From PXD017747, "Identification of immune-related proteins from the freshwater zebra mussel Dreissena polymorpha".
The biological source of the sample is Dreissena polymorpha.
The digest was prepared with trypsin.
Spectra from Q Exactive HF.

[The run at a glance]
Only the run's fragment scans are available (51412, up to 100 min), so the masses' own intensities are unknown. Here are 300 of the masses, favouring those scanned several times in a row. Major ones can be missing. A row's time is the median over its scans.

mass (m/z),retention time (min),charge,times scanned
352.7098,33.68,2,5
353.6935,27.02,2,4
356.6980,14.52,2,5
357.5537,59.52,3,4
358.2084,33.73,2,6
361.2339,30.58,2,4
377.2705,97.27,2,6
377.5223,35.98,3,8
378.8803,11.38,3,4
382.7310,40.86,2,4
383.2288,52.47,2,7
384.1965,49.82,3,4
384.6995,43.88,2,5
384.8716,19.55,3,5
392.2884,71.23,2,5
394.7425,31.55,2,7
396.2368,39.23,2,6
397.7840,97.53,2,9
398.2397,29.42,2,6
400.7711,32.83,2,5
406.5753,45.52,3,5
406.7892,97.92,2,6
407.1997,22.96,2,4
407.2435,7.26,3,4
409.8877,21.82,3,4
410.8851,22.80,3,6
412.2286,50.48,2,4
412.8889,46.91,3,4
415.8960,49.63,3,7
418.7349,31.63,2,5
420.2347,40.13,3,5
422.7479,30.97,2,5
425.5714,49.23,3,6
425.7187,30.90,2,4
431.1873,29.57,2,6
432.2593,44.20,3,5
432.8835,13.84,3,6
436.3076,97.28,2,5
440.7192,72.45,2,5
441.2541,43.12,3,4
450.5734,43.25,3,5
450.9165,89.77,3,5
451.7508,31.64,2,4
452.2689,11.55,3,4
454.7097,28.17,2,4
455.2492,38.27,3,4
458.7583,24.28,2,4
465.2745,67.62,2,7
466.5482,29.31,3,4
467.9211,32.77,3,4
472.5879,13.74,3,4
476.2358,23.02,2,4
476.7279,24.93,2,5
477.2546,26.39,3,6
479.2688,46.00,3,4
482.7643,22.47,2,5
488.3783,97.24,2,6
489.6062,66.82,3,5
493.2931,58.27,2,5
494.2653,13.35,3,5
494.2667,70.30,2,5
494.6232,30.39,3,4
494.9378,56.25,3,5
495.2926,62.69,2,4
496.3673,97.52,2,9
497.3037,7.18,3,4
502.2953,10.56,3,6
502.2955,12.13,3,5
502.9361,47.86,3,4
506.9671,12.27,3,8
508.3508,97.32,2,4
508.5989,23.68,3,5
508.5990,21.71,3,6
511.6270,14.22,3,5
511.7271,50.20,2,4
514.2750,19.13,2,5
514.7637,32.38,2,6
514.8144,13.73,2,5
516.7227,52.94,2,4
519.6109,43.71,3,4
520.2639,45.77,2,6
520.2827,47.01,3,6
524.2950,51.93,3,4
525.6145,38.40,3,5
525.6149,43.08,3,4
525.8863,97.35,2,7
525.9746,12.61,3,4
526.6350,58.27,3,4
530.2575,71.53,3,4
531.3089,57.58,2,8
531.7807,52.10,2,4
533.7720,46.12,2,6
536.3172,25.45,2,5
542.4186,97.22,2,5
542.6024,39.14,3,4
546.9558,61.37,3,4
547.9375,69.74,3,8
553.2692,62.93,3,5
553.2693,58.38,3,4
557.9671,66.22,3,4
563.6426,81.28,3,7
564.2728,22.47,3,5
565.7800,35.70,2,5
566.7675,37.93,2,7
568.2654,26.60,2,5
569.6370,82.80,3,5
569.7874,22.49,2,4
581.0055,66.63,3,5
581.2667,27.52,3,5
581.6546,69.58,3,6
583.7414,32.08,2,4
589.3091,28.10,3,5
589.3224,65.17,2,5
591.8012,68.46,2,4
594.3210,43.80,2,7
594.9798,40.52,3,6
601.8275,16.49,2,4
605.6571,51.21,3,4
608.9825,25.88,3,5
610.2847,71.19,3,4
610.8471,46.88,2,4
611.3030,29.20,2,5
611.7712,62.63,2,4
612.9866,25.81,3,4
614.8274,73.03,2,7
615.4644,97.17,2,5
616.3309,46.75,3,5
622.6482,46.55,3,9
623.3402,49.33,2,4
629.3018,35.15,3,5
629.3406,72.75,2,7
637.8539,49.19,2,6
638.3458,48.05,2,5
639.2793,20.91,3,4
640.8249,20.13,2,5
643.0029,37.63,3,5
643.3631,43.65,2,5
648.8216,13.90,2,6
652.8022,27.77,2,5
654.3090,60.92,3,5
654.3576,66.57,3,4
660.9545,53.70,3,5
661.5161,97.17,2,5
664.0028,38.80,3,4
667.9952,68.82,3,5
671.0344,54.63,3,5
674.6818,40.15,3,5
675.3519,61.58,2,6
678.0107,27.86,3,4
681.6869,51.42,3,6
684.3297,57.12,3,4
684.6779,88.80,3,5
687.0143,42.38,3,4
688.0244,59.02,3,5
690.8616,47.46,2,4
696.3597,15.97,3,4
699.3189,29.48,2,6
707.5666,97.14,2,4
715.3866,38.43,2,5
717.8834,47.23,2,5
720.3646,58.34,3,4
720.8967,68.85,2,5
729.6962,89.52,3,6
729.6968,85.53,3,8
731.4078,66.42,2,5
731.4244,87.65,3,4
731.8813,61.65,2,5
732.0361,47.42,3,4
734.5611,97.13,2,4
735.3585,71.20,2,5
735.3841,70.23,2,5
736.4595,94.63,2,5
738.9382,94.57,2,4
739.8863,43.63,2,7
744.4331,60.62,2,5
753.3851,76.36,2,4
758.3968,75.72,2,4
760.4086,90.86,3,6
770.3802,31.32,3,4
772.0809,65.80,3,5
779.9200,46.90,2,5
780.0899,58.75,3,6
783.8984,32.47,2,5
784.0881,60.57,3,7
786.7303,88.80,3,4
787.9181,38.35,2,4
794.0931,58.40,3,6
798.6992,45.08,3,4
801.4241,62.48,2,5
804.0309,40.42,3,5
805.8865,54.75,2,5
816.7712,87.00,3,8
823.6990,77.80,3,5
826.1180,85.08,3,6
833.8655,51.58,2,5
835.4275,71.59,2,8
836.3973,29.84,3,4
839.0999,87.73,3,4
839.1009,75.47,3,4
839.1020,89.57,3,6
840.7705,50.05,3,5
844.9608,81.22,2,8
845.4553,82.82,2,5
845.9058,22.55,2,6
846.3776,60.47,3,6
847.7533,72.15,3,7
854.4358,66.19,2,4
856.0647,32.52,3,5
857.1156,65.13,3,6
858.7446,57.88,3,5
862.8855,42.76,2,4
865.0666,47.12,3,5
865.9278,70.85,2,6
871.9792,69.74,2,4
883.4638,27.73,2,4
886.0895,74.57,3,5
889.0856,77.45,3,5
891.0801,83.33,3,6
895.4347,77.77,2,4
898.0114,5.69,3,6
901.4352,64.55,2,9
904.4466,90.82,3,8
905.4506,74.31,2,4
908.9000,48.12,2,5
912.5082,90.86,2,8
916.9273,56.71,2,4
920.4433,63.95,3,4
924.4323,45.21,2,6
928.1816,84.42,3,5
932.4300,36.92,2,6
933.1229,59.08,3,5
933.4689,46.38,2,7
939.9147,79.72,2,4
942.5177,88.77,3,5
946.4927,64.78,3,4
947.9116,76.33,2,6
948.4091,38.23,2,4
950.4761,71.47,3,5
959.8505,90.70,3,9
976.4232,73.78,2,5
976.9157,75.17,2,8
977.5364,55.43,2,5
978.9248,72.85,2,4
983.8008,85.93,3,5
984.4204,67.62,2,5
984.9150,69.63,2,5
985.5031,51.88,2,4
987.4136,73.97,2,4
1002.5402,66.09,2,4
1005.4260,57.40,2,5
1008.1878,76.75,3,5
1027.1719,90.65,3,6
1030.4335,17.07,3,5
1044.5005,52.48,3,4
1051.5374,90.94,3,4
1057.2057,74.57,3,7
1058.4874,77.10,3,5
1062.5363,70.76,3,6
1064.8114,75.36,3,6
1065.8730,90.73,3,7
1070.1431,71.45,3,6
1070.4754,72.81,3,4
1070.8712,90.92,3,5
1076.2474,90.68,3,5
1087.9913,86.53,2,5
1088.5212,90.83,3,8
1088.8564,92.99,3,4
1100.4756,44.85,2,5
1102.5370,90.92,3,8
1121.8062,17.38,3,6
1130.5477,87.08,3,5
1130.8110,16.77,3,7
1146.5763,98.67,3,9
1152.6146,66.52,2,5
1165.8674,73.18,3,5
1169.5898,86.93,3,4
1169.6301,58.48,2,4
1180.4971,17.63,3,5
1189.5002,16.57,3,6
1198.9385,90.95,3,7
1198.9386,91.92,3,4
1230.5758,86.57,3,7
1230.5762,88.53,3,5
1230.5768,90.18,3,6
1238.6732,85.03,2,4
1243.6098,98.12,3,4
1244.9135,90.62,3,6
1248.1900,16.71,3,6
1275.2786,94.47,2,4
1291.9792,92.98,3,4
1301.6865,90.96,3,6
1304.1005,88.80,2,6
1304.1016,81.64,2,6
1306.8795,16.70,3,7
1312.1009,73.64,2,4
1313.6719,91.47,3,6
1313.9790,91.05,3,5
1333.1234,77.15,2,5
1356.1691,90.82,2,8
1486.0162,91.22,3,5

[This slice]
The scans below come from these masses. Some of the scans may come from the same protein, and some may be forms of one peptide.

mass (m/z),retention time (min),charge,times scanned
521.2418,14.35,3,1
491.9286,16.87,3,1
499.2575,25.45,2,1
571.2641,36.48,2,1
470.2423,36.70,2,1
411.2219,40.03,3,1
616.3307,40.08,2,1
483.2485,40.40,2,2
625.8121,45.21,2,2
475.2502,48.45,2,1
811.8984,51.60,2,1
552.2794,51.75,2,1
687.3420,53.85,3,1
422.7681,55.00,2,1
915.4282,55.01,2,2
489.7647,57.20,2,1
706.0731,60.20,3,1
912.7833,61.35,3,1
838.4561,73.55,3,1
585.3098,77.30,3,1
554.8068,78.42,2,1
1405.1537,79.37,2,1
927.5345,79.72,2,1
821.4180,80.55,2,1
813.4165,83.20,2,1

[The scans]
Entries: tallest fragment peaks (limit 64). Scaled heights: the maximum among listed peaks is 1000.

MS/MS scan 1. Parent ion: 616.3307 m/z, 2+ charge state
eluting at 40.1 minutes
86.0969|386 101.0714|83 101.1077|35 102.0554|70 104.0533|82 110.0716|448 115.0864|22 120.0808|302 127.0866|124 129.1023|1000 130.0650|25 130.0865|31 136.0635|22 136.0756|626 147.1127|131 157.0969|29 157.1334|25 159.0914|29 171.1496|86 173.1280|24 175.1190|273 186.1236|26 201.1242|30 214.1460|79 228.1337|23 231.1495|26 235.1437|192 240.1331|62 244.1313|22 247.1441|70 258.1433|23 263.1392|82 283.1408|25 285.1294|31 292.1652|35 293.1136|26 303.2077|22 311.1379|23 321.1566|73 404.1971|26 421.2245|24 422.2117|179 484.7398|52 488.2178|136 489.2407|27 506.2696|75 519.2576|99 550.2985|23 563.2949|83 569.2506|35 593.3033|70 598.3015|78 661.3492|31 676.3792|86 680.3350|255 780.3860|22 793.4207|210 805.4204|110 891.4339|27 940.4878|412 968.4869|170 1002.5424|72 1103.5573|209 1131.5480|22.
Plausible peptides: {"KYFLSSPAYR": "fairly confident, 90%"}
Fragment ions: immonium Y = 136.0756 | y8 = 940.4878 | immonium L/I = 86.0969 | immonium F = 120.0808 | y1 = 175.1190 | y6 = 680.3350 | y7 = 793.4207 | y9 = 1103.5573 | b3-NH3 = 422.2117 | b7-H2O = 805.4204 | y4 = 506.2696 | y2-NH3 = 321.1566 | y5 = 593.3033 | b2 = 292.1652 | a1 = 101.1077 | int LS = 201.1242 | y4-NH3 = 489.2407 | b3-H2O = 421.2245 | int LS-CO = 173.1280 | int YF = 311.1379

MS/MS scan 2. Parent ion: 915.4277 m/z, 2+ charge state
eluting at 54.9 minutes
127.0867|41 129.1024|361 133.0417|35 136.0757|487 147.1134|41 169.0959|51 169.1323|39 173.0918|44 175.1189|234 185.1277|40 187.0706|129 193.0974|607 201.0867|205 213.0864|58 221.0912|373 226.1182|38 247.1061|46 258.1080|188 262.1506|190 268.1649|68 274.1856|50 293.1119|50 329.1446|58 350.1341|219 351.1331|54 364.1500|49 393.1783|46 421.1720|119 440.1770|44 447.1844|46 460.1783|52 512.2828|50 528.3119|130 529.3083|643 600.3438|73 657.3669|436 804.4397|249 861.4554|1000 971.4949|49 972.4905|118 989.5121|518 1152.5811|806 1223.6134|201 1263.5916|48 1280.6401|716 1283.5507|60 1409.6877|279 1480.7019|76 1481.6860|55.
Plausible peptides: {"GYEAEGAYQGFGAPAVSR": "confident, 99%"}
Fragment ions: y9 = 861.4554 | y11 = 1152.5811 | y13 = 1280.6401 | y5 = 529.3083 | a2 = 193.0974 | y10 = 989.5121 | immonium Y = 136.0757 | y7 = 657.3669 | b2 = 221.0912 | y14 = 1409.6877 | y8 = 804.4397 | y1 = 175.1189 | b3 = 350.1341 | int EA = 201.0867 | y12 = 1223.6134 | y2 = 262.1506 | int AEG = 258.1080 | int EG = 187.0706 | b4 = 421.1720 | y10-NH3 = 972.4905 | y15 = 1480.7019 | y6 = 600.3438 | int PAV = 268.1649 | int AEGA = 329.1446 | int AP = 169.0959 | int YE = 293.1119 | y5-NH3 = 512.2828 | int YEA = 364.1500 | y10-H2O = 971.4949 | y13-NH3 = 1263.5916 | a4 = 393.1783 | int EA-CO = 173.0918 | int GAP = 226.1182

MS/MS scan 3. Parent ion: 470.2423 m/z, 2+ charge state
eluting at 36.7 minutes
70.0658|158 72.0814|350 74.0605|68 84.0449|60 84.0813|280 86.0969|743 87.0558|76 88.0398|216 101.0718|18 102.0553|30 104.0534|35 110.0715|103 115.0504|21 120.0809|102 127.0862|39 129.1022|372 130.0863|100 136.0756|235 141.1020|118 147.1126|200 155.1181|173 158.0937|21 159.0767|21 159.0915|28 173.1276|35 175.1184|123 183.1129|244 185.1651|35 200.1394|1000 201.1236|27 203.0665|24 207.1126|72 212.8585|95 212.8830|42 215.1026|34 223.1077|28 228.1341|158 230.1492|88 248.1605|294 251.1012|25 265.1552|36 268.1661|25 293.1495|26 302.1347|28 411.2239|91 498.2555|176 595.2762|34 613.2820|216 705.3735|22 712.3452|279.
Plausible peptides: {"NLVDSYTK": "confident, 99%"}
Fragment ions: a2 = 200.1394 | immonium L/I = 86.0969 | y1-H2O = 129.1022 | immonium V = 72.0814 | y2 = 248.1605 | immonium K-NH3 = 84.0813 | y6 = 712.3452 | immonium Y = 136.0756 | immonium D = 88.0398 | y5 = 613.2820 | y1 = 147.1126 | y4 = 498.2555 | b2 = 228.1341 | y1-NH3 = 130.0863 | y3 = 411.2239 | y2-H2O = 230.1492 | a1 = 87.0558 | immonium T = 74.0605 | y5-H2O = 595.2762 | int VD = 215.1026 | int SY-CO = 223.1077 | int VDS = 302.1347 | int SY = 251.1012 | int DS = 203.0665

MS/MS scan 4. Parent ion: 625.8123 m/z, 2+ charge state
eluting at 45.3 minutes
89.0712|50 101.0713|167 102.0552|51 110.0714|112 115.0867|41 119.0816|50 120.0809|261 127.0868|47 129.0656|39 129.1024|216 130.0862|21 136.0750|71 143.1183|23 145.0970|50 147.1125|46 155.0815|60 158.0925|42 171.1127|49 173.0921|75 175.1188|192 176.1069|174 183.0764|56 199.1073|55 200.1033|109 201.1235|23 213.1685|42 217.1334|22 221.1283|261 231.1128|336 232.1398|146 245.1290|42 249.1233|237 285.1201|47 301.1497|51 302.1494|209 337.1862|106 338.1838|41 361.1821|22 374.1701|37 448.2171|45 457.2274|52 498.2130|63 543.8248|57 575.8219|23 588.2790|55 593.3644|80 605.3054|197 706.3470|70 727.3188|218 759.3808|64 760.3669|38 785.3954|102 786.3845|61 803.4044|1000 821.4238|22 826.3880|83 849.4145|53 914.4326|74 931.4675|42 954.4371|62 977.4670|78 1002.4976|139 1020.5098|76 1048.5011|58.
Plausible peptides: {"FTAQPTPFEGR": "confident, 99%"}
Fragment ions: y7 = 803.4044 | b2-H2O = 231.1128 | a2 = 221.1283 | immonium F = 120.0809 | b2 = 249.1233 | b3-H2O = 302.1494 | y5 = 605.3054 | y1 = 175.1188 | immonium Q = 101.0713 | y2 = 232.1398 | y9 = 1002.4976 | int AQ = 200.1033 | y7-H2O = 785.3954 | int TA = 173.0921 | y8-NH3 = 914.4326 | y6 = 706.3470 | y7-NH3 = 786.3845 | int TA-H2O = 155.0815 | y5-NH3 = 588.2790 | int PT = 199.1073 | y8-H2O++ = 457.2274 | immonium E = 102.0552 | int TAQ = 301.1497 | int TA-CO = 145.0970 | int PT-CO = 171.1127 | b4 = 448.2171 | y1-NH3 = 158.0925 | y8 = 931.4675 | int PF = 245.1290 | int PFE = 374.1701 | y3 = 361.1821 | int PF-CO = 217.1334

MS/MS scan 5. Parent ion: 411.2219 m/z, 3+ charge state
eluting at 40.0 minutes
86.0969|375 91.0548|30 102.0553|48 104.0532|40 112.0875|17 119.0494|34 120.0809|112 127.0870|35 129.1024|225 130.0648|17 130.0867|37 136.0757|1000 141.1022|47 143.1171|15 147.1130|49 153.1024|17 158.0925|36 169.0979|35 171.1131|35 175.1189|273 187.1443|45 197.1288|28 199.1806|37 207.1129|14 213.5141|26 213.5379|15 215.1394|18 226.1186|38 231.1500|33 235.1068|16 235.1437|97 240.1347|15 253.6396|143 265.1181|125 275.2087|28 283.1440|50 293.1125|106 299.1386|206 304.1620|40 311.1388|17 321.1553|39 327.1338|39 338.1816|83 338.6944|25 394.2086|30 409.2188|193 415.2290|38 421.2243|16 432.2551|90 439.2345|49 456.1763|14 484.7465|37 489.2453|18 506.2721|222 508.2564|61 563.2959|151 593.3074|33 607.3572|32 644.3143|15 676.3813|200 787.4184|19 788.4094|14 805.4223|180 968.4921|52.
The same neutral mass as scan 1, in a different charge state and at about the same time. The peaks in common include that scan's y1, y4 and y5.
Plausible peptides: {"KYFLSSPAYR": "confident, 99%"}
Fragment ions: immonium Y = 136.0757 | immonium L/I = 86.0969 | y1 = 175.1189 | y4 = 506.2721 | y3 = 409.2188 | b7-H2O = 805.4223 | y4++ = 253.6396 | immonium F = 120.0809 | y2 = 338.1816 | int YF-CO = 283.1440 | b3 = 439.2345 | int PA-CO = 141.1022 | y2-NH3 = 321.1553 | y1-NH3 = 158.0925 | int PA = 169.0979 | y5 = 593.3074 | y4-NH3 = 489.2453 | int YF = 311.1388 | immonium R-NH3 = 112.0875 | b3-H2O = 421.2243 | int AY = 235.1068 | int AY-CO = 207.1129
Apparently also in the isolation window: VYYELMKER, charge 3, m/z 410.88; its peaks: y2 = 304.1620 | y3 = 432.2551 | y4 = 563.2959 | y5 = 676.3813 | y7 = 968.4921

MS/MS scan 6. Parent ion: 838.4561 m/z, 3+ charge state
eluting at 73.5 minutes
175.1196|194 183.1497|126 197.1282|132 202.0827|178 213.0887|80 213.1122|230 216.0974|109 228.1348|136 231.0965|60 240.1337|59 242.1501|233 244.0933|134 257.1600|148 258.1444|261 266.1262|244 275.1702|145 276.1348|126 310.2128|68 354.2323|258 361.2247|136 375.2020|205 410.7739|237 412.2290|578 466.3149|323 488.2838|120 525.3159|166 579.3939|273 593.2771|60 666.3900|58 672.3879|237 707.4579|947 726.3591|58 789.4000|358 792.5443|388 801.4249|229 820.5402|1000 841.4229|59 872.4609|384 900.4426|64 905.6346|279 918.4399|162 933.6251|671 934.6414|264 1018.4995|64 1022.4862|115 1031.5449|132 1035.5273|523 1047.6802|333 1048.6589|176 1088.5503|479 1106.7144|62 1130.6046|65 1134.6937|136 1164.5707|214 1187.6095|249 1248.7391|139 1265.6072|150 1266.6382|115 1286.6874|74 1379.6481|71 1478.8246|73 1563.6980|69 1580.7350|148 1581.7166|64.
Plausible peptides: {"RPLVLQLINSNTEYAEFIHQK": "confident, 99%"}
Fragment ions: b7 = 820.5402 | b6 = 707.4579 | b8 = 933.6251 | y3 = 412.2290 | y8 = 1035.5273 | a7 = 792.5443 | y7 = 872.4609 | b9 = 1047.6802 | b4 = 466.3149 | a8 = 905.6346 | b5 = 579.3939 | y2-NH3 = 258.1444 | b6++ = 354.2323 | int HQ = 266.1262 | b7++ = 410.7739 | y5 = 672.3879 | int LQ = 242.1501 | y6 = 801.4249 | y9 = 1164.5707 | b3-H2O++ = 175.1196 | int NS = 202.0827 | y4 = 525.3159 | y10 = 1265.6072 | y13 = 1580.7350 | y2-H2O = 257.1600 | y2 = 275.1702 | b11 = 1248.7391 | int IN = 228.1348 | b10 = 1134.6937 | int NT = 216.0974 | int TE-H2O = 213.0887 | b13 = 1478.8246 | y11 = 1379.6481 | y13-NH3 = 1563.6980 | int PLV = 310.2128 | y19++ = 1130.6046 | y8-NH3 = 1018.4995 | int TE = 231.0965 | b12-H2O++ = 666.3900

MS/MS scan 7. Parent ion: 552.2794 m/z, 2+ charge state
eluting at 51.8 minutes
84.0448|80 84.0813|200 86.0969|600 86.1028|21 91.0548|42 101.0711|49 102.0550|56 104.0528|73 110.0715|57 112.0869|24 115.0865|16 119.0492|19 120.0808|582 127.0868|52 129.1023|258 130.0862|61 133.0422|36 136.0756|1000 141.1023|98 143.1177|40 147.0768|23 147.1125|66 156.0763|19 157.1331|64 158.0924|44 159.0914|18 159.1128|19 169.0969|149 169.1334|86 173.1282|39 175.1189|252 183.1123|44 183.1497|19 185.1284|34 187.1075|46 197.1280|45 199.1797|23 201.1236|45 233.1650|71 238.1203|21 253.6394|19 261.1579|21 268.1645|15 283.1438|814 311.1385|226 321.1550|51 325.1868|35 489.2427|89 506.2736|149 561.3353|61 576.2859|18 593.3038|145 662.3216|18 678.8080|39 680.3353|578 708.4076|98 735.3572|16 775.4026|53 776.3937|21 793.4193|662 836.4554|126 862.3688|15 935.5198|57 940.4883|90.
Compared with scan 5, this peptide measures about 128.10 Da lighter. Shared peaks include that scan's y1, y4, y4++ and y5. Shifted by that mass: scan 5's b3 to 311.1385 (b2 here).
Plausible peptides: {"YFLSSPAYR": "confident, 99%"}
Fragment ions: immonium Y = 136.0756 | a2 = 283.1438 | y7 = 793.4193 | immonium L/I = 86.0969 | immonium F = 120.0808 | y6 = 680.3353 | y1 = 175.1189 | b2 = 311.1385 | int PA = 169.0969 | y4 = 506.2736 | y5 = 593.3038 | int PA-CO = 141.1023 | y8 = 940.4883 | y4-NH3 = 489.2427 | int FL-CO = 233.1650 | y7-H2O = 775.4026 | y2-NH3 = 321.1550 | int LS = 201.1236 | int LS-H2O = 183.1123 | y1-NH3 = 158.0924 | int LS-CO = 173.1282 | immonium R-NH3 = 112.0869 | int FL = 261.1579 | y7-NH3 = 776.3937 | y4++ = 253.6394 | y6-H2O = 662.3216

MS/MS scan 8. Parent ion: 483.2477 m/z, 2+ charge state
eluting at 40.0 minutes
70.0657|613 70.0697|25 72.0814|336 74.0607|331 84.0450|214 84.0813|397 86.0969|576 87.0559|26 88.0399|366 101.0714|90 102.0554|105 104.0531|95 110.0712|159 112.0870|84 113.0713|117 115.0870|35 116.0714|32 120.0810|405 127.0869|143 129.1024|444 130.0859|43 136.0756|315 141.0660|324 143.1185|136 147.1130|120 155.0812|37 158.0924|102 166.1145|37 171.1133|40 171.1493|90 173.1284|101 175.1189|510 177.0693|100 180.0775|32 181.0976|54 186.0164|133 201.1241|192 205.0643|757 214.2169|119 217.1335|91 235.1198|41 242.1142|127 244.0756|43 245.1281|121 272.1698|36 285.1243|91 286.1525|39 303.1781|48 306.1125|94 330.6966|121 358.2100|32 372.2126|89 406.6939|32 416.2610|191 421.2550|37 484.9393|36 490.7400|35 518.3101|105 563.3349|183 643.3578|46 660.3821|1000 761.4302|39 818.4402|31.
Plausible peptides: {"M[Oxidation]GTPFLQR": "confident, 99%"}
Fragment ions: y5 = 660.3821 | b2 = 205.0643 | immonium P = 70.0657 | immonium L/I = 86.0969 | y1 = 175.1189 | immonium F = 120.0810 | immonium T = 74.0607 | b2-CH4SO = 141.0660 | immonium Q-NH3 = 84.0450 | y3 = 416.2610 | y4 = 563.3349 | b3-CH4SO = 242.1142 | int PF = 245.1281 | y5++ = 330.6966 | y1-NH3 = 158.0924 | a2 = 177.0693 | immonium M = 104.0531 | b3 = 306.1125 | int PF-CO = 217.1335 | immonium Q = 101.0714 | y6-H2O++ = 372.2126 | immonium R-NH3 = 112.0870 | y2 = 303.1781 | y5-NH3 = 643.3578 | y2-NH3 = 286.1525 | y6 = 761.4302 | int PFL = 358.2100

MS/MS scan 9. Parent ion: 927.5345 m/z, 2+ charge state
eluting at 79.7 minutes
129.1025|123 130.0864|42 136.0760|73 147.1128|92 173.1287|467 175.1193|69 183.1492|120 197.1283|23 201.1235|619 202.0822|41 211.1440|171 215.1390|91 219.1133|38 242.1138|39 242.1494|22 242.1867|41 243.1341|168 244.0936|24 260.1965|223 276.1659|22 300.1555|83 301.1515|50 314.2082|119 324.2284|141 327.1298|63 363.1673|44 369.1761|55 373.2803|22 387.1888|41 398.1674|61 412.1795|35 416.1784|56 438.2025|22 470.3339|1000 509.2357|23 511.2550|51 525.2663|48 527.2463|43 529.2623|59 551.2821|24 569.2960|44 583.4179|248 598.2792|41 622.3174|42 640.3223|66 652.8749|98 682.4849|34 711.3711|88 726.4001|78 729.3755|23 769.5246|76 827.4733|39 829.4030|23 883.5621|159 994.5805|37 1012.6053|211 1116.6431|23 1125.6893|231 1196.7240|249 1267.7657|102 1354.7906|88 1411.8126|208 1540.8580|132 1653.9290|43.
Plausible peptides: {"TVIEGSAALENSVLPILK": "confident, 99%"}
Fragment ions: y4 = 470.3339 | b2 = 201.1235 | a2 = 173.1287 | y11 = 1196.7240 | y5 = 583.4179 | y10 = 1125.6893 | y2 = 260.1965 | y9 = 1012.6053 | y14 = 1411.8126 | int LP = 211.1440 | int IE = 243.1341 | y8 = 883.5621 | int LPI = 324.2284 | y15 = 1540.8580 | y1-H2O = 129.1025 | int LP-CO = 183.1492 | b3 = 314.2082 | y12 = 1267.7657 | y1 = 147.1128 | int IE-CO = 215.1390 | b8-H2O = 711.3711 | y13 = 1354.7906 | int IEG = 300.1555 | y7 = 769.5246 | int NSV = 301.1515 | b6-H2O = 569.2960 | y16 = 1653.9290 | y1-NH3 = 130.0864 | y2-H2O = 242.1867 | int IEGS = 387.1888 | int NS = 202.0822 | y16++ = 827.4733 | y6 = 682.4849 | int EN = 244.0936 | b8 = 729.3755 | y3 = 373.2803

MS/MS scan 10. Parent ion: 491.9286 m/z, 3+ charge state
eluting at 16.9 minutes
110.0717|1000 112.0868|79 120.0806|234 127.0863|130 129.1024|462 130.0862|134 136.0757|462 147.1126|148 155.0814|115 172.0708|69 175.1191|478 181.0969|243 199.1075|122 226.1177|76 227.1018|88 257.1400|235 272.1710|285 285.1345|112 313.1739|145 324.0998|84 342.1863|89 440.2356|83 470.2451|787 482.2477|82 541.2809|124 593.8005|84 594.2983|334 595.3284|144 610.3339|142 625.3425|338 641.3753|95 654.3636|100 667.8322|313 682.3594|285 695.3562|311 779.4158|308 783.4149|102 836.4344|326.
Plausible peptides: {"RGGAQPAGPGPANAPR": "confident, 99%"}
Fragment ions: b5 = 470.2451 | y1 = 175.1191 | y6 = 625.3425 | y9 = 836.4344 | b8 = 695.3562 | y8 = 779.4158 | y7 = 682.3594 | y2 = 272.1710 | y6++ = 313.1739 | b4 = 342.1863 | y13-NH3++ = 593.8005 | immonium R-NH3 = 112.0868 | int PAG = 226.1177

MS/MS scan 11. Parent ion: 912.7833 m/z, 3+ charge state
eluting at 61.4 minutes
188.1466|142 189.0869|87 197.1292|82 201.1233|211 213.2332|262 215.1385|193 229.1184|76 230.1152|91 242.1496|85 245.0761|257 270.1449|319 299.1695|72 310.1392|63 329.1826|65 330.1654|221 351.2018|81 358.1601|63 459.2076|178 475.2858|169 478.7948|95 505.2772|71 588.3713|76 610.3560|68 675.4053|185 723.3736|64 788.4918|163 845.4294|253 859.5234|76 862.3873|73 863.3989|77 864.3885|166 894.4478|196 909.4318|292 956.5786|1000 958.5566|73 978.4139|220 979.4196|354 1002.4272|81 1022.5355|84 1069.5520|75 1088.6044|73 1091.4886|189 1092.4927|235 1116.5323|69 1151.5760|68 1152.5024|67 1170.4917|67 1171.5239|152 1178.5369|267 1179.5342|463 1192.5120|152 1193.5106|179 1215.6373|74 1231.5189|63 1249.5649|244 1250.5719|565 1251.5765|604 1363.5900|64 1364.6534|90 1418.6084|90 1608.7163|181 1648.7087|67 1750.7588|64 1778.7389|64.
Plausible peptides: {"STVESSDGGRDTPETQMPALSLQSIK picked at isotope +2": "fairly confident, 85%"}
Fragment ions: y9 = 956.5786 | b3-H2O = 270.1449 | int TVE = 330.1654 | y6 = 675.4053 | b12 iso1 = 1193.5106 | y4 = 475.2858 | y7 = 788.4918 | b12 = 1192.5120 | y9++ = 478.7948 | b14 = 1418.6084 | b2 = 189.0869 | y5 = 588.3713 | y8 = 859.5234 | int PALSLQ = 610.3560 | int SLQ = 329.1826 | b17 = 1778.7389 | a17 = 1750.7588 | y13++ = 723.3736

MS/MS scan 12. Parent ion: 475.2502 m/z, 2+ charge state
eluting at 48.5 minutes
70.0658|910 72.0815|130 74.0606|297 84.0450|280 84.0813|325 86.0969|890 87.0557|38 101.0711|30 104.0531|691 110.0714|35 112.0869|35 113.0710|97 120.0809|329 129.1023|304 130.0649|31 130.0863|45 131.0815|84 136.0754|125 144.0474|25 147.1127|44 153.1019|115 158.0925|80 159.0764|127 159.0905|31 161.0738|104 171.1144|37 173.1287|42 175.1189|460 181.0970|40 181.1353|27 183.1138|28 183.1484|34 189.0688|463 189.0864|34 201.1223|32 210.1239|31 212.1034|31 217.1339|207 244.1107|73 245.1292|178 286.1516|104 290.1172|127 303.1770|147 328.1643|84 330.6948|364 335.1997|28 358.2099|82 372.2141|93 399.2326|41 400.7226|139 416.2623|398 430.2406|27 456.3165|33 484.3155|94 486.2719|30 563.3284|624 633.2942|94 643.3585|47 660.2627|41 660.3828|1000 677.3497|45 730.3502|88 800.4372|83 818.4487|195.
Relative to scan 8, this peptide measures about 16.00 Da lighter. Recurring here: scan 8's y1, y2, y3, y4, y5 and y5++. Shifted by that mass: scan 8's b2 to 189.0688, b3 to 290.1172.
Plausible peptides: {"MGTPFLQR": "confident, 99%"}
Fragment ions: y5 = 660.3828 | immonium P = 70.0658 | immonium L/I = 86.0969 | immonium M = 104.0531 | y4 = 563.3284 | b2 = 189.0688 | y1 = 175.1189 | y3 = 416.2623 | y5++ = 330.6948 | immonium F = 120.0809 | immonium T = 74.0606 | immonium Q-NH3 = 84.0450 | int PF-CO = 217.1339 | y7 = 818.4487 | int PF = 245.1292 | y2 = 303.1770 | y7-H2O++ = 400.7226 | b3 = 290.1172 | int GT = 159.0764 | a2 = 161.0738 | y2-NH3 = 286.1516 | y6-H2O++ = 372.2141 | int GT-CO = 131.0815 | y7-H2O = 800.4372 | int PFL = 358.2099 | y1-NH3 = 158.0925 | y5-NH3 = 643.3585 | y3-NH3 = 399.2326 | immonium R-NH3 = 112.0869 | int PFLQ = 486.2719 | immonium Q = 101.0711

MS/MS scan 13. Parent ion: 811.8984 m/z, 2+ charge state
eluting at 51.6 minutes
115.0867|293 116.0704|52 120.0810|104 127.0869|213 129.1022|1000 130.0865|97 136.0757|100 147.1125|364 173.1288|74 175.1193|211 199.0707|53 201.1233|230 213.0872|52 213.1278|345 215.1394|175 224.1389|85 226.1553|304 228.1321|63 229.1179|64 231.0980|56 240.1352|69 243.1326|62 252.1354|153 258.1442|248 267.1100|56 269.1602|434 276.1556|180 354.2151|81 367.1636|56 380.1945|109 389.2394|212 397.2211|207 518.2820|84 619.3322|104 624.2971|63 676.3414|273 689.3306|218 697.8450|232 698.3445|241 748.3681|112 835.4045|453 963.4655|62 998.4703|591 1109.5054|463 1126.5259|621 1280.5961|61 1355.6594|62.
Plausible peptides: unidentified

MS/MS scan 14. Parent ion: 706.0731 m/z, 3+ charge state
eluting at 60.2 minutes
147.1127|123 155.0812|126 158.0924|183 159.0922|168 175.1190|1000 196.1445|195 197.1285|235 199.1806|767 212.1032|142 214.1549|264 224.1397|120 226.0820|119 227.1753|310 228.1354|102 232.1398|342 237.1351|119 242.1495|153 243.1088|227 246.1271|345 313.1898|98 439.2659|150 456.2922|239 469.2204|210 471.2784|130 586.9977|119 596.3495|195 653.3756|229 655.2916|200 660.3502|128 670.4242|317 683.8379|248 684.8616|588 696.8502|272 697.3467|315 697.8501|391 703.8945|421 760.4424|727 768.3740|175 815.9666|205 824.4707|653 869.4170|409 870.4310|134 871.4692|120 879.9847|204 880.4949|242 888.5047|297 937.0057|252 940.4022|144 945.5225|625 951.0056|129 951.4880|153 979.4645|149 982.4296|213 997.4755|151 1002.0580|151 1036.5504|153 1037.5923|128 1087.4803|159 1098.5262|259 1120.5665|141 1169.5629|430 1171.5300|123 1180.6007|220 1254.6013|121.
Plausible peptides: {"ILNQQLTNHIRDTLPALR": "confident, 99%"}
Fragment ions: y1 = 175.1190 | a2 = 199.1806 | y13++ = 760.4424 | y14++ = 824.4707 | y16++ = 945.5225 | y12++ = 703.8945 | y6 = 670.4242 | b2 = 227.1753 | y15++ = 888.5047 | int QL-CO = 214.1549 | y16-NH3++ = 937.0057 | y4 = 456.2922 | y11++ = 653.3756 | int NQ = 243.1088 | y14-NH3++ = 815.9666 | y15-NH3++ = 879.9847 | y10++ = 596.3495 | y1-NH3 = 158.0924 | int QL = 242.1495 | y17++ = 1002.0580 | y4-NH3 = 439.2659 | y8++ = 471.2784 | y9-NH3 = 1037.5923 | int LN = 228.1354

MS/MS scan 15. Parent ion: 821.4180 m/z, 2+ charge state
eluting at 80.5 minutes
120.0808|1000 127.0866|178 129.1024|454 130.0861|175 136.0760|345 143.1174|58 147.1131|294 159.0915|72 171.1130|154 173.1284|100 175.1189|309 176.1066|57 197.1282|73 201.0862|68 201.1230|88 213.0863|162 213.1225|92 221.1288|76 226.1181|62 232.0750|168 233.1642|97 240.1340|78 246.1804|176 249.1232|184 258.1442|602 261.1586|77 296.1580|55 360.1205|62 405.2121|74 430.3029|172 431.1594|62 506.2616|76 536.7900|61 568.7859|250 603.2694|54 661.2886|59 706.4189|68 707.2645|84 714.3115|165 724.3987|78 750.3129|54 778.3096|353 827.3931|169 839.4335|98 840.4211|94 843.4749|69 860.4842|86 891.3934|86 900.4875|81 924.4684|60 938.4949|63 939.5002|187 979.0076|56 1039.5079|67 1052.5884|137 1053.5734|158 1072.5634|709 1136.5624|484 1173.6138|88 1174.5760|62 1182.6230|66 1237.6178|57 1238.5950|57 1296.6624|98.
Plausible peptides: {"SGLFTPDM[Oxidation]AFEAIVK": "fairly confident, 90%"}
Fragment ions: immonium F = 120.0808 | y10-CH4SO = 1072.5634 | b3 = 258.1442 | y10 = 1136.5624 | y1-H2O = 129.1024 | y1 = 147.1131 | y10++ = 568.7859 | y2 = 246.1804 | y1-NH3 = 130.0861 | y4 = 430.3029 | y11-CH4SO = 1173.6138 | y8-CH4SO = 860.4842 | int PDM[Oxidation]AFE = 707.2645 | b3-H2O = 240.1340 | b5 = 506.2616 | b4 = 405.2121 | y6 = 706.4189 | y9 = 1039.5079 | int PDM[Oxidation]A = 431.1594 | int PDM[Oxidation] = 360.1205 | y10-CH4SO++ = 536.7900 | y8 = 924.4684 | y11 = 1237.6178

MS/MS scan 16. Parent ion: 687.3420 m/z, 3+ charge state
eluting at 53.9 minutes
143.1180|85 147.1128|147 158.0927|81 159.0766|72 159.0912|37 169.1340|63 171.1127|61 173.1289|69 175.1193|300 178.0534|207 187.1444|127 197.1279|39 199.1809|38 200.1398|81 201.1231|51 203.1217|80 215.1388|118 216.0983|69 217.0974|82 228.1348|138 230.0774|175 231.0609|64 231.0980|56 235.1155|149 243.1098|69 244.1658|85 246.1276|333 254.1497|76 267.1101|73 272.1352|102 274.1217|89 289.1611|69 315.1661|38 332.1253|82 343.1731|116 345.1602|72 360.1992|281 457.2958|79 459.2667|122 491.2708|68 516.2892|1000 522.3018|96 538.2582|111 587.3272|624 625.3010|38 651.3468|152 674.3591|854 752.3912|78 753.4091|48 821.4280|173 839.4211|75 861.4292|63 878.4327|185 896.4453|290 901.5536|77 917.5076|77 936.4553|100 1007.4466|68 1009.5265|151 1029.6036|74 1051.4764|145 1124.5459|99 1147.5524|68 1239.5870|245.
Plausible peptides: {"LTGLHETSGIDDFSAGVANR": "confident, 99%"}
Fragment ions: y5 = 516.2892 | y7 = 674.3591 | y6 = 587.3272 | y1 = 175.1193 | b9 = 896.4453 | y3 = 360.1992 | b12 = 1239.5870 | b9-H2O = 878.4327 | y8 = 821.4280 | b6 = 651.3468 | b10 = 1009.5265 | y10 = 1051.4764 | int AGV = 228.1348 | a2 = 187.1444 | y4 = 459.2667 | b2 = 215.1388 | y3-NH3 = 343.1731 | y2-NH3 = 272.1352 | y9 = 936.4553 | b11 = 1124.5459 | b5 = 522.3018 | a3 = 244.1658 | int GL-CO = 143.1180 | y1-NH3 = 158.0927 | b7 = 752.3912 | b3-H2O = 254.1497 | b8 = 839.4211 | int HE = 267.1101 | int TG = 159.0766 | int SAG = 216.0983 | y2 = 289.1611 | y11-NH3 = 1147.5524 | int DD = 231.0609 | int GL = 171.1127 | int ET = 231.0980 | b2-H2O = 197.1279 | int SAGV = 315.1661

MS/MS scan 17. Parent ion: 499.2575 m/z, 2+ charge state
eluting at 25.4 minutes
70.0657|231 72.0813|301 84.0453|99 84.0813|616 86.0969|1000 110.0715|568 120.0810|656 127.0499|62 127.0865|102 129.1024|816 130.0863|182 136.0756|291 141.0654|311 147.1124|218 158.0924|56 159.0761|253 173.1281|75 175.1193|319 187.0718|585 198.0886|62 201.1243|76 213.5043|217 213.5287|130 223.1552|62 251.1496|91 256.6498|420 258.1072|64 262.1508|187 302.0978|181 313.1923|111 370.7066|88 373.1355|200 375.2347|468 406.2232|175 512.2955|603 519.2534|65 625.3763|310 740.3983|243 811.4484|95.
Plausible peptides: {"ADADIHLSR": "confident, 99%"}
Fragment ions: immonium L/I = 86.0969 | y4 = 512.2955 | b2 = 187.0718 | immonium H = 110.0715 | y3 = 375.2347 | y4++ = 256.6498 | y1 = 175.1193 | y5 = 625.3763 | a2 = 159.0761 | y6 = 740.3983 | b4 = 373.1355 | y2 = 262.1508 | int DAD = 302.0978 | y7++ = 406.2232 | y5++ = 313.1923 | y7 = 811.4484 | int IH = 251.1496 | y6++ = 370.7066 | int LS = 201.1243 | int LS-CO = 173.1281 | b3 = 258.1072 | int IH-CO = 223.1552 | y1-NH3 = 158.0924

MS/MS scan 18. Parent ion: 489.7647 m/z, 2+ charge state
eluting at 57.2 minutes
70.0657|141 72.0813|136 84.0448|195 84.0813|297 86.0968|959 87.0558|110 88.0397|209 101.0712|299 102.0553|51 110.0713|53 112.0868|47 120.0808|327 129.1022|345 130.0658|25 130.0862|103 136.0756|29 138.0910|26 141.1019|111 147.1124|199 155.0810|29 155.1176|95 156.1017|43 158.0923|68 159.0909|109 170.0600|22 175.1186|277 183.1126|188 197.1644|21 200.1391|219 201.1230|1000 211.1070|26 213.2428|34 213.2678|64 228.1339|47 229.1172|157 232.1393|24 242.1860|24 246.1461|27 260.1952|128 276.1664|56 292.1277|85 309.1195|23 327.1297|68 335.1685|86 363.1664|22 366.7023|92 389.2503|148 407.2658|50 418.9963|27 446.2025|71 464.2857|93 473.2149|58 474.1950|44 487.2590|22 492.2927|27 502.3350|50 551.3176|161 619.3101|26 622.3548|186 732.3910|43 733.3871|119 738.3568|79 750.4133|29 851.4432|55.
Plausible peptides: {"DLQASGFLK": "confident, 99%"}
Fragment ions: a2 = 201.1230 | immonium L/I = 86.0968 | y1-H2O = 129.1022 | immonium F = 120.0808 | immonium Q = 101.0712 | immonium K-NH3 = 84.0813 | a1 = 88.0397 | y1 = 147.1124 | immonium Q-NH3 = 84.0448 | y6 = 622.3548 | y5 = 551.3176 | b2 = 229.1172 | y2 = 260.1952 | y7-NH3 = 733.3871 | y1-NH3 = 130.0862 | y4 = 464.2857 | y7-H2O++ = 366.7023 | int SGF = 292.1277 | y3 = 407.2658 | y7 = 750.4133 | b2-H2O = 211.1070 | y2-H2O = 242.1860 | int ASGF = 363.1664

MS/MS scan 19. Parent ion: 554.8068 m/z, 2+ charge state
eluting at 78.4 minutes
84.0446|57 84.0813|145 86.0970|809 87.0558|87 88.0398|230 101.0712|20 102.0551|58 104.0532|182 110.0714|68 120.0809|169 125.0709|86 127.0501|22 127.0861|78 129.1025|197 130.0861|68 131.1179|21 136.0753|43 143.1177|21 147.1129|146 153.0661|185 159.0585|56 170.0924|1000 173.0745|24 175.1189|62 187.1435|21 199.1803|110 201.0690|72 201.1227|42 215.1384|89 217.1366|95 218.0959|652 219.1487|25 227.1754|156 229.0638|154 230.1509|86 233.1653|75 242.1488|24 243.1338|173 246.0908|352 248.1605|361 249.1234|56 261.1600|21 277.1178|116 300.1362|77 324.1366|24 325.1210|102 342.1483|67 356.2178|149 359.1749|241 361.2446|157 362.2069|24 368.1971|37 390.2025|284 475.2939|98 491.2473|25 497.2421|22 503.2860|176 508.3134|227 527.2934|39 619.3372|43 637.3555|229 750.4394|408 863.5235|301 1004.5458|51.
Plausible peptides: {"NMLLEFITK": "confident, 99%"}
Fragment ions: immonium L/I = 86.0970 | a2 = 218.0959 | y6 = 750.4394 | y2 = 248.1605 | b2 = 246.0908 | y7 = 863.5235 | int LEF = 390.2025 | b3 = 359.1749 | y5 = 637.3555 | y4 = 508.3134 | y1-H2O = 129.1025 | immonium M = 104.0532 | int LLEF = 503.2860 | int LE = 243.1338 | immonium F = 120.0809 | y3 = 361.2446 | int LL = 227.1754 | b2-NH3 = 229.0638 | int LLE = 356.2178 | y1 = 147.1129 | immonium K-NH3 = 84.0813 | int EF = 277.1178 | int LL-CO = 199.1803 | int IT = 215.1384 | a1 = 87.0558 | y2-H2O = 230.1509 | int FI-CO = 233.1653 | y1-NH3 = 130.0861 | b3-NH3 = 342.1483 | immonium E = 102.0551 | immonium E-H2O = 84.0446 | int EF-CO = 249.1234 | int EFIT = 491.2473 | int FIT = 362.2069 | int FI = 261.1600 | int IT-CO = 187.1435

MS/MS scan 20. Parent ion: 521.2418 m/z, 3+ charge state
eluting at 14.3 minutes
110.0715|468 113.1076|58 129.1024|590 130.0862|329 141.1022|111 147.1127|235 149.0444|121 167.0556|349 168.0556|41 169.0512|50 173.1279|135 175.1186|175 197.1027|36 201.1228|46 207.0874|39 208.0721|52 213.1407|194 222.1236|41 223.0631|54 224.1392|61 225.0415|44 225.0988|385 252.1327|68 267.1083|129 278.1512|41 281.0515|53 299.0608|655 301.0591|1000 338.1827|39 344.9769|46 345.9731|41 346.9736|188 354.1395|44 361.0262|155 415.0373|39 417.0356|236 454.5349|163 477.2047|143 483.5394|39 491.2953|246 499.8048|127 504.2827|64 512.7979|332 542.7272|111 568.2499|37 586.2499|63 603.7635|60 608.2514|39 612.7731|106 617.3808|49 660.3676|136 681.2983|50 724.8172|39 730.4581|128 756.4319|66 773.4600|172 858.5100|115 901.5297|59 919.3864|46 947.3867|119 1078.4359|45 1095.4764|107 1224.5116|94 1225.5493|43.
Plausible peptides: {"ISHETNEREGMMK": "confident, 99%"}
Fragment ions: y1-H2O = 129.1024 | immonium H = 110.0715 | y4-NH3++ = 225.0988 | y1-NH3 = 130.0862 | y1 = 147.1127 | y11+++ = 454.5349 | a2 = 173.1279 | y9 = 1095.4764 | y10++ = 612.7731 | y10 = 1224.5116 | y10-H2O++ = 603.7635 | y11++ = 681.2983 | b2 = 201.1228 | int SHE = 354.1395 | y2 = 278.1512 | b3 = 338.1827 | y12++ = 724.8172 | b10-H2O++ = 568.2499

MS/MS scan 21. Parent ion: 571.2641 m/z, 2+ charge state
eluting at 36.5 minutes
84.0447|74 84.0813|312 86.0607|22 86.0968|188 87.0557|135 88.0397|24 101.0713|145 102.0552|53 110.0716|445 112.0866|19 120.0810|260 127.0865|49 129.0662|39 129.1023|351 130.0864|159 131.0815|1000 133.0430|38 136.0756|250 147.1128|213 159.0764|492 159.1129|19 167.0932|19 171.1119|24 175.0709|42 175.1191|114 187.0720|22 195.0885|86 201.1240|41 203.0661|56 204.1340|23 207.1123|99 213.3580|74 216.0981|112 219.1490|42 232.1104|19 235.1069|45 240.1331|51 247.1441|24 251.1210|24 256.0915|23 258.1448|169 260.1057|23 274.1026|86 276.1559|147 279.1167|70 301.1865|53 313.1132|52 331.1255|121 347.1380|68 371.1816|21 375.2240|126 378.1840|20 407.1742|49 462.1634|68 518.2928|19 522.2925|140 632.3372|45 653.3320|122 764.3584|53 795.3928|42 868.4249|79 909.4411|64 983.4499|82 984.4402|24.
Plausible peptides: {"SADSQMFVEK": "confident, 99%"}
Fragment ions: a2 = 131.0815 | b2 = 159.0764 | y1-H2O = 129.1023 | immonium K-NH3 = 84.0813 | immonium F = 120.0810 | y1 = 147.1128 | y2-H2O = 258.1448 | y1-NH3 = 130.0864 | y2 = 276.1559 | immonium Q = 101.0713 | y4 = 522.2925 | y3 = 375.2240 | y5 = 653.3320 | int DSQ = 331.1255 | int SQ = 216.0981 | b3 = 274.1026 | y8 = 983.4499 | y7 = 868.4249 | immonium E-H2O = 84.0447 | int MF = 279.1167 | int SQM = 347.1380 | int DSQM = 462.1634 | int DS = 203.0661 | immonium E = 102.0552 | y6-NH3 = 764.3584 | int DSQ-H2O = 313.1132 | int QMF = 407.1742 | int DS-CO = 175.0709 | int FV-CO = 219.1490 | int FV = 247.1441 | int MF-CO = 251.1210 | immonium D = 88.0397 | b3-H2O = 256.0915 | int QM = 260.1057 | int AD = 187.0720 | int MFV = 378.1840 | int QM-CO = 232.1104

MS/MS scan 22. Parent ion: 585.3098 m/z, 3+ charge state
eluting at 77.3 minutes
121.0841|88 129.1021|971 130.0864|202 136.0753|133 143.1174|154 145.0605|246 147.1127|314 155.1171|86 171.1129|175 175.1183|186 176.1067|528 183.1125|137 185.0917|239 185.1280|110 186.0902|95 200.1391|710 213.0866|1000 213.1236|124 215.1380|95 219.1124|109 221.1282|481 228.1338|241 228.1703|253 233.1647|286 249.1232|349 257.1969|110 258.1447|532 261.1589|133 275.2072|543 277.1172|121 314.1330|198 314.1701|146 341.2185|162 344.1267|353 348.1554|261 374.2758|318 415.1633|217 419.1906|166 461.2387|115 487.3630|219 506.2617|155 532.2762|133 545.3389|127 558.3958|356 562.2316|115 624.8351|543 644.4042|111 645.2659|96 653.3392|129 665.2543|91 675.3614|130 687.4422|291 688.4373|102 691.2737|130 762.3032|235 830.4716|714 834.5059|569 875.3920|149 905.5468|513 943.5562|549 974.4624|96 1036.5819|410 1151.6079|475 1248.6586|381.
Against scan 15, this peptide measures about 112.09 Da heavier. The peaks in common include that scan's b3, b5 and y1. Shifted by that mass, divided by the ion's charge: that scan's y9 to 1151.6079 (y10 here), y10 to 1248.6586 (y11 here), y10++ to 624.8351 (y11++ here).
Plausible peptides: {"SGLFTPDMAFEAIVKK": "confident, 99%"}
Fragment ions: y1-H2O = 129.1021 | y7 = 834.5059 | y2 = 275.2072 | y11++ = 624.8351 | b3 = 258.1447 | y8 = 905.5468 | y10 = 1151.6079 | y9 = 1036.5819 | y11 = 1248.6586 | y5 = 558.3958 | int PDM = 344.1267 | y3 = 374.2758 | y1 = 147.1127 | y6 = 687.4422 | int AFE = 348.1554 | b2 = 145.0605 | y4 = 487.3630 | int PDMA = 415.1633 | y1-NH3 = 130.0864 | int TPD = 314.1330 | int AFEA = 419.1906 | b5 = 506.2617 | int EAI = 314.1701 | int PDMAFE = 691.2737 | y12++ = 675.3614 | int PDMAF = 562.2316 | int FEAI = 461.2387 | y2-H2O = 257.1969

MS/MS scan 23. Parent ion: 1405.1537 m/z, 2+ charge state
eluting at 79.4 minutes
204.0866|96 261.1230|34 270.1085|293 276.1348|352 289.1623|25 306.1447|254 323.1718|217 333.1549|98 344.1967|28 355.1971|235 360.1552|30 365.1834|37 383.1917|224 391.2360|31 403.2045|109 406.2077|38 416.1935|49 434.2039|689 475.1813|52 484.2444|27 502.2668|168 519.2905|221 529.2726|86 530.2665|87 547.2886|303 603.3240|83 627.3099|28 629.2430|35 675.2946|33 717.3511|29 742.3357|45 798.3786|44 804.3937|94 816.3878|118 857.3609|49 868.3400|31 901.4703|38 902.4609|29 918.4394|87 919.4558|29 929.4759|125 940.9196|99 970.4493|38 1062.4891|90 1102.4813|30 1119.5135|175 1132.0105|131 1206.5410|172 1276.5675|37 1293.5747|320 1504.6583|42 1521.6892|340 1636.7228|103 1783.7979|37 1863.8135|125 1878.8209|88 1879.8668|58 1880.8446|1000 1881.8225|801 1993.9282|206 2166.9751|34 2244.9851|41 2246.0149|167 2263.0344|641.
Plausible peptides: {"TGFQIPGDIPFDDLSSGGSNSNSLNNR": "confident, 99%"}
Fragment ions: y18 = 1880.8446 | b4 = 434.2039 | y22 = 2263.0344 | int FQ = 276.1348 | y15 = 1521.6892 | y13 = 1293.5747 | b5 = 547.2886 | int PGD = 270.1085 | b3 = 306.1447 | int IPGD = 383.1917 | a5 = 519.2905 | y19 = 1993.9282 | y11 = 1119.5135 | y12 = 1206.5410 | y22-NH3 = 2246.0149 | y22++ = 1132.0105 | b9 = 929.4759 | y18-NH3 = 1863.8135 | b8 = 816.3878 | y3 = 403.2045 | y16 = 1636.7228 | y18++ = 940.9196 | int GFQ = 333.1549 | y7 = 804.3937 | y10 = 1062.4891 | y8 = 918.4394 | b5-NH3 = 530.2665 | b5-H2O = 529.2726 | y5 = 603.3240 | int PFDD = 475.1813 | b4-H2O = 416.1935 | b8-H2O = 798.3786 | y15-NH3 = 1504.6583 | y22-H2O = 2244.9851 | a4 = 406.2077 | y17 = 1783.7979 | y13-NH3 = 1276.5675 | int PFDDLS = 675.2946 | int PFD = 360.1552 | y11-NH3 = 1102.4813 | y6 = 717.3511 | b6-NH3 = 627.3099 | y2 = 289.1623

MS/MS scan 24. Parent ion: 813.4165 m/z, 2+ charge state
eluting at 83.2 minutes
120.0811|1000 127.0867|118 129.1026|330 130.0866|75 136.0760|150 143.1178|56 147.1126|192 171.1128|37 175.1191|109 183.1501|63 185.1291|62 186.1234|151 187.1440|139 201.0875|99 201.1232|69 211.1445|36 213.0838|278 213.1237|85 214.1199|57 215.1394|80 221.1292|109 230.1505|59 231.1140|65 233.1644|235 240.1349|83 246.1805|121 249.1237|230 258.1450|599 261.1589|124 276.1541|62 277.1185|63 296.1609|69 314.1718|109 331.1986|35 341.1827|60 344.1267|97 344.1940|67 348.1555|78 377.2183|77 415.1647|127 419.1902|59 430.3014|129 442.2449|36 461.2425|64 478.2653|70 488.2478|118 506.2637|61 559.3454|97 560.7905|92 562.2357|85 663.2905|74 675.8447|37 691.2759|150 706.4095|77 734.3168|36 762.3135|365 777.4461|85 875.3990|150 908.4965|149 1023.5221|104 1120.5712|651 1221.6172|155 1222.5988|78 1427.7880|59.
Against scan 15, this peptide measures about 16.00 Da lighter. The peaks in common include scan 15's b3, b5, y1, y2, y4 and y6. Shifted by that mass, divided by the ion's charge: that scan's y9 to 1023.5221, y10 to 1120.5712, y10++ to 560.7905, y11 to 1221.6172.
Plausible peptides: {"SGLFTPDMAFEAIVK": "confident, 99%"}
Fragment ions: immonium F = 120.0811 | y10 = 1120.5712 | b3 = 258.1450 | y1-H2O = 129.1026 | int LF-CO = 233.1644 | int FT = 249.1237 | y1 = 147.1126 | y11 = 1221.6172 | int PDMAFE = 691.2759 | y8 = 908.4965 | y4 = 430.3014 | int PDMA = 415.1647 | int LF = 261.1589 | y2 = 246.1805 | b5-H2O = 488.2478 | int FT-CO = 221.1292 | int EAI = 314.1718 | y9 = 1023.5221 | int EA = 201.0875 | int PDM = 344.1267 | y5 = 559.3454 | y10++ = 560.7905 | y7 = 777.4461 | int PDMAF = 562.2357 | b3-H2O = 240.1349 | int AFE = 348.1555 | y6 = 706.4095 | y1-NH3 = 130.0866 | a5 = 478.2653 | int EAI-H2O = 296.1609 | int FT-H2O = 231.1140 | int FEAI = 461.2425 | int FE = 277.1185 | int AI = 185.1291 | b5 = 506.2637 | a3 = 230.1505 | int AFEA = 419.1902 | int GL-CO = 143.1178 | int GL = 171.1128 | y12-H2O++ = 675.8447

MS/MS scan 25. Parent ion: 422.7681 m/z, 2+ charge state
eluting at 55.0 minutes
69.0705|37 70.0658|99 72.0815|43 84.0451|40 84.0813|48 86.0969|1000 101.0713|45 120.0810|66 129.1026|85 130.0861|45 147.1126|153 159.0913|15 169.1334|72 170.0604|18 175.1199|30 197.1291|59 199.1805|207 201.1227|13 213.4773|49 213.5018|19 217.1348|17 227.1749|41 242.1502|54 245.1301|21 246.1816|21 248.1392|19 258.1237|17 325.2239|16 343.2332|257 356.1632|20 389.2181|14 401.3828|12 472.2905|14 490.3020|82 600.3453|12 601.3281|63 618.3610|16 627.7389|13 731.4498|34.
Plausible peptides: {"ILQFPVK": "confident, 99%"}
Fragment ions: immonium L/I = 86.0969 | y3 = 343.2332 | a2 = 199.1805 | y1 = 147.1126 | immonium P = 70.0658 | y1-H2O = 129.1026 | y4 = 490.3020 | int PV-CO = 169.1334 | immonium F = 120.0810 | y5-NH3 = 601.3281 | int PV = 197.1291 | int LQ = 242.1502 | immonium K-NH3 = 84.0813 | immonium Q = 101.0713 | y1-NH3 = 130.0861 | immonium V = 72.0815 | b2 = 227.1749 | immonium Q-NH3 = 84.0451 | y6 = 731.4498 | y2 = 246.1816 | int FP = 245.1301 | int FP-CO = 217.1348 | y5 = 618.3610 | y3-H2O = 325.2239 | y4-H2O = 472.2905 | int LQF = 389.2181

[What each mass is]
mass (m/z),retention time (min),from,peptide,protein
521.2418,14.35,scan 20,ISHETNEREGMMK,Formin-binding protein 1-like (A0A9D4FR11)
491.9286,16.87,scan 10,RGGAQPAGPGPANAPR,dynamin GTPase (A0A9D4J4X5)
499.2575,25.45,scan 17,ADADIHLSR,Formin-binding protein 1-like (A0A9D4FR11)
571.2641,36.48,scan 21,SADSQMFVEK,Formin-binding protein 1-like (A0A9D4FR11)
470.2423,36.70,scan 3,NLVDSYTK,dynamin GTPase (A0A9D4J4X5)
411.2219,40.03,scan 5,KYFLSSPAYR,dynamin GTPase (A0A9D4J4X5)
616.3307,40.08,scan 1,KYFLSSPAYR,dynamin GTPase (A0A9D4J4X5)
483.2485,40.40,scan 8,M[Oxidation]GTPFLQR,dynamin GTPase (A0A9D4J4X5)
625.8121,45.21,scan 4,FTAQPTPFEGR,RRM domain-containing protein (A0A9D4L8E1)
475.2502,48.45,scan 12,MGTPFLQR,dynamin GTPase (A0A9D4J4X5)
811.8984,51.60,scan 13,unknown,-
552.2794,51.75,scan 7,YFLSSPAYR,dynamin GTPase (A0A9D4J4X5)
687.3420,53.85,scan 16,LTGLHETSGIDDFSAGVANR,Glutamine synthetase (A0A9D4J6N6)
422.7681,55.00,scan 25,ILQFPVK,RRM domain-containing protein (A0A9D4L8E1)
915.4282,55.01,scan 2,GYEAEGAYQGFGAPAVSR,RRM domain-containing protein (A0A9D4L8E1)
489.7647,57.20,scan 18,DLQASGFLK,dynamin GTPase (A0A9D4J4X5)
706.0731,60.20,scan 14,ILNQQLTNHIRDTLPALR,dynamin GTPase (A0A9D4J4X5)
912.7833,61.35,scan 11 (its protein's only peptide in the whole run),STVESSDGGRDTPETQMPALSLQSIK picked at isotope +2,PH domain-containing protein (A0A9D3YVV5) (rests on one peptide)
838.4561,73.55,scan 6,RPLVLQLINSNTEYAEFIHQK,dynamin GTPase (A0A9D4J4X5)
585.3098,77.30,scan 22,SGLFTPDMAFEAIVKK,dynamin GTPase (A0A9D4J4X5)
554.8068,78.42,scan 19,NMLLEFITK,dynamin GTPase (A0A9D4J4X5)
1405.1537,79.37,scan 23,TGFQIPGDIPFDDLSSGGSNSNSLNNR,Formin-binding protein 1-like (A0A9D4FR11)
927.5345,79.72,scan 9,TVIEGSAALENSVLPILK,Formin-binding protein 1-like (A0A9D4FR11)
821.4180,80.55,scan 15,SGLFTPDM[Oxidation]AFEAIVK,dynamin GTPase (A0A9D4J4X5)
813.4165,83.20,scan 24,SGLFTPDMAFEAIVK,dynamin GTPase (A0A9D4J4X5)

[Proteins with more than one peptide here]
- Scans 1, 3, 5, 6, 7, 8, 10, 12, 14, 15, 18, 19, 22 and 24: 11 peptides of dynamin GTPase (DPMN_149681, A0A9D4J4X5). These scans cover residues 13-33, 104-112, 203-212, 218-243, 346-361, 515-523, 601-608 and 784-799 of its 811 residues.
- Scans 2, 4 and 25: 3 peptides of RRM domain-containing protein (DPMN_095701, A0A9D4L8E1). These scans cover residues 36-46, 65-82 and 299-305 of its 358 residues.
- Scans 9, 17, 20, 21 and 23: 5 peptides of Formin-binding protein 1-like (DPMN_154553, A0A9D4FR11). These scans cover residues 156-164, 227-244, 260-269, 272-298 and 385-397 of its 578 residues.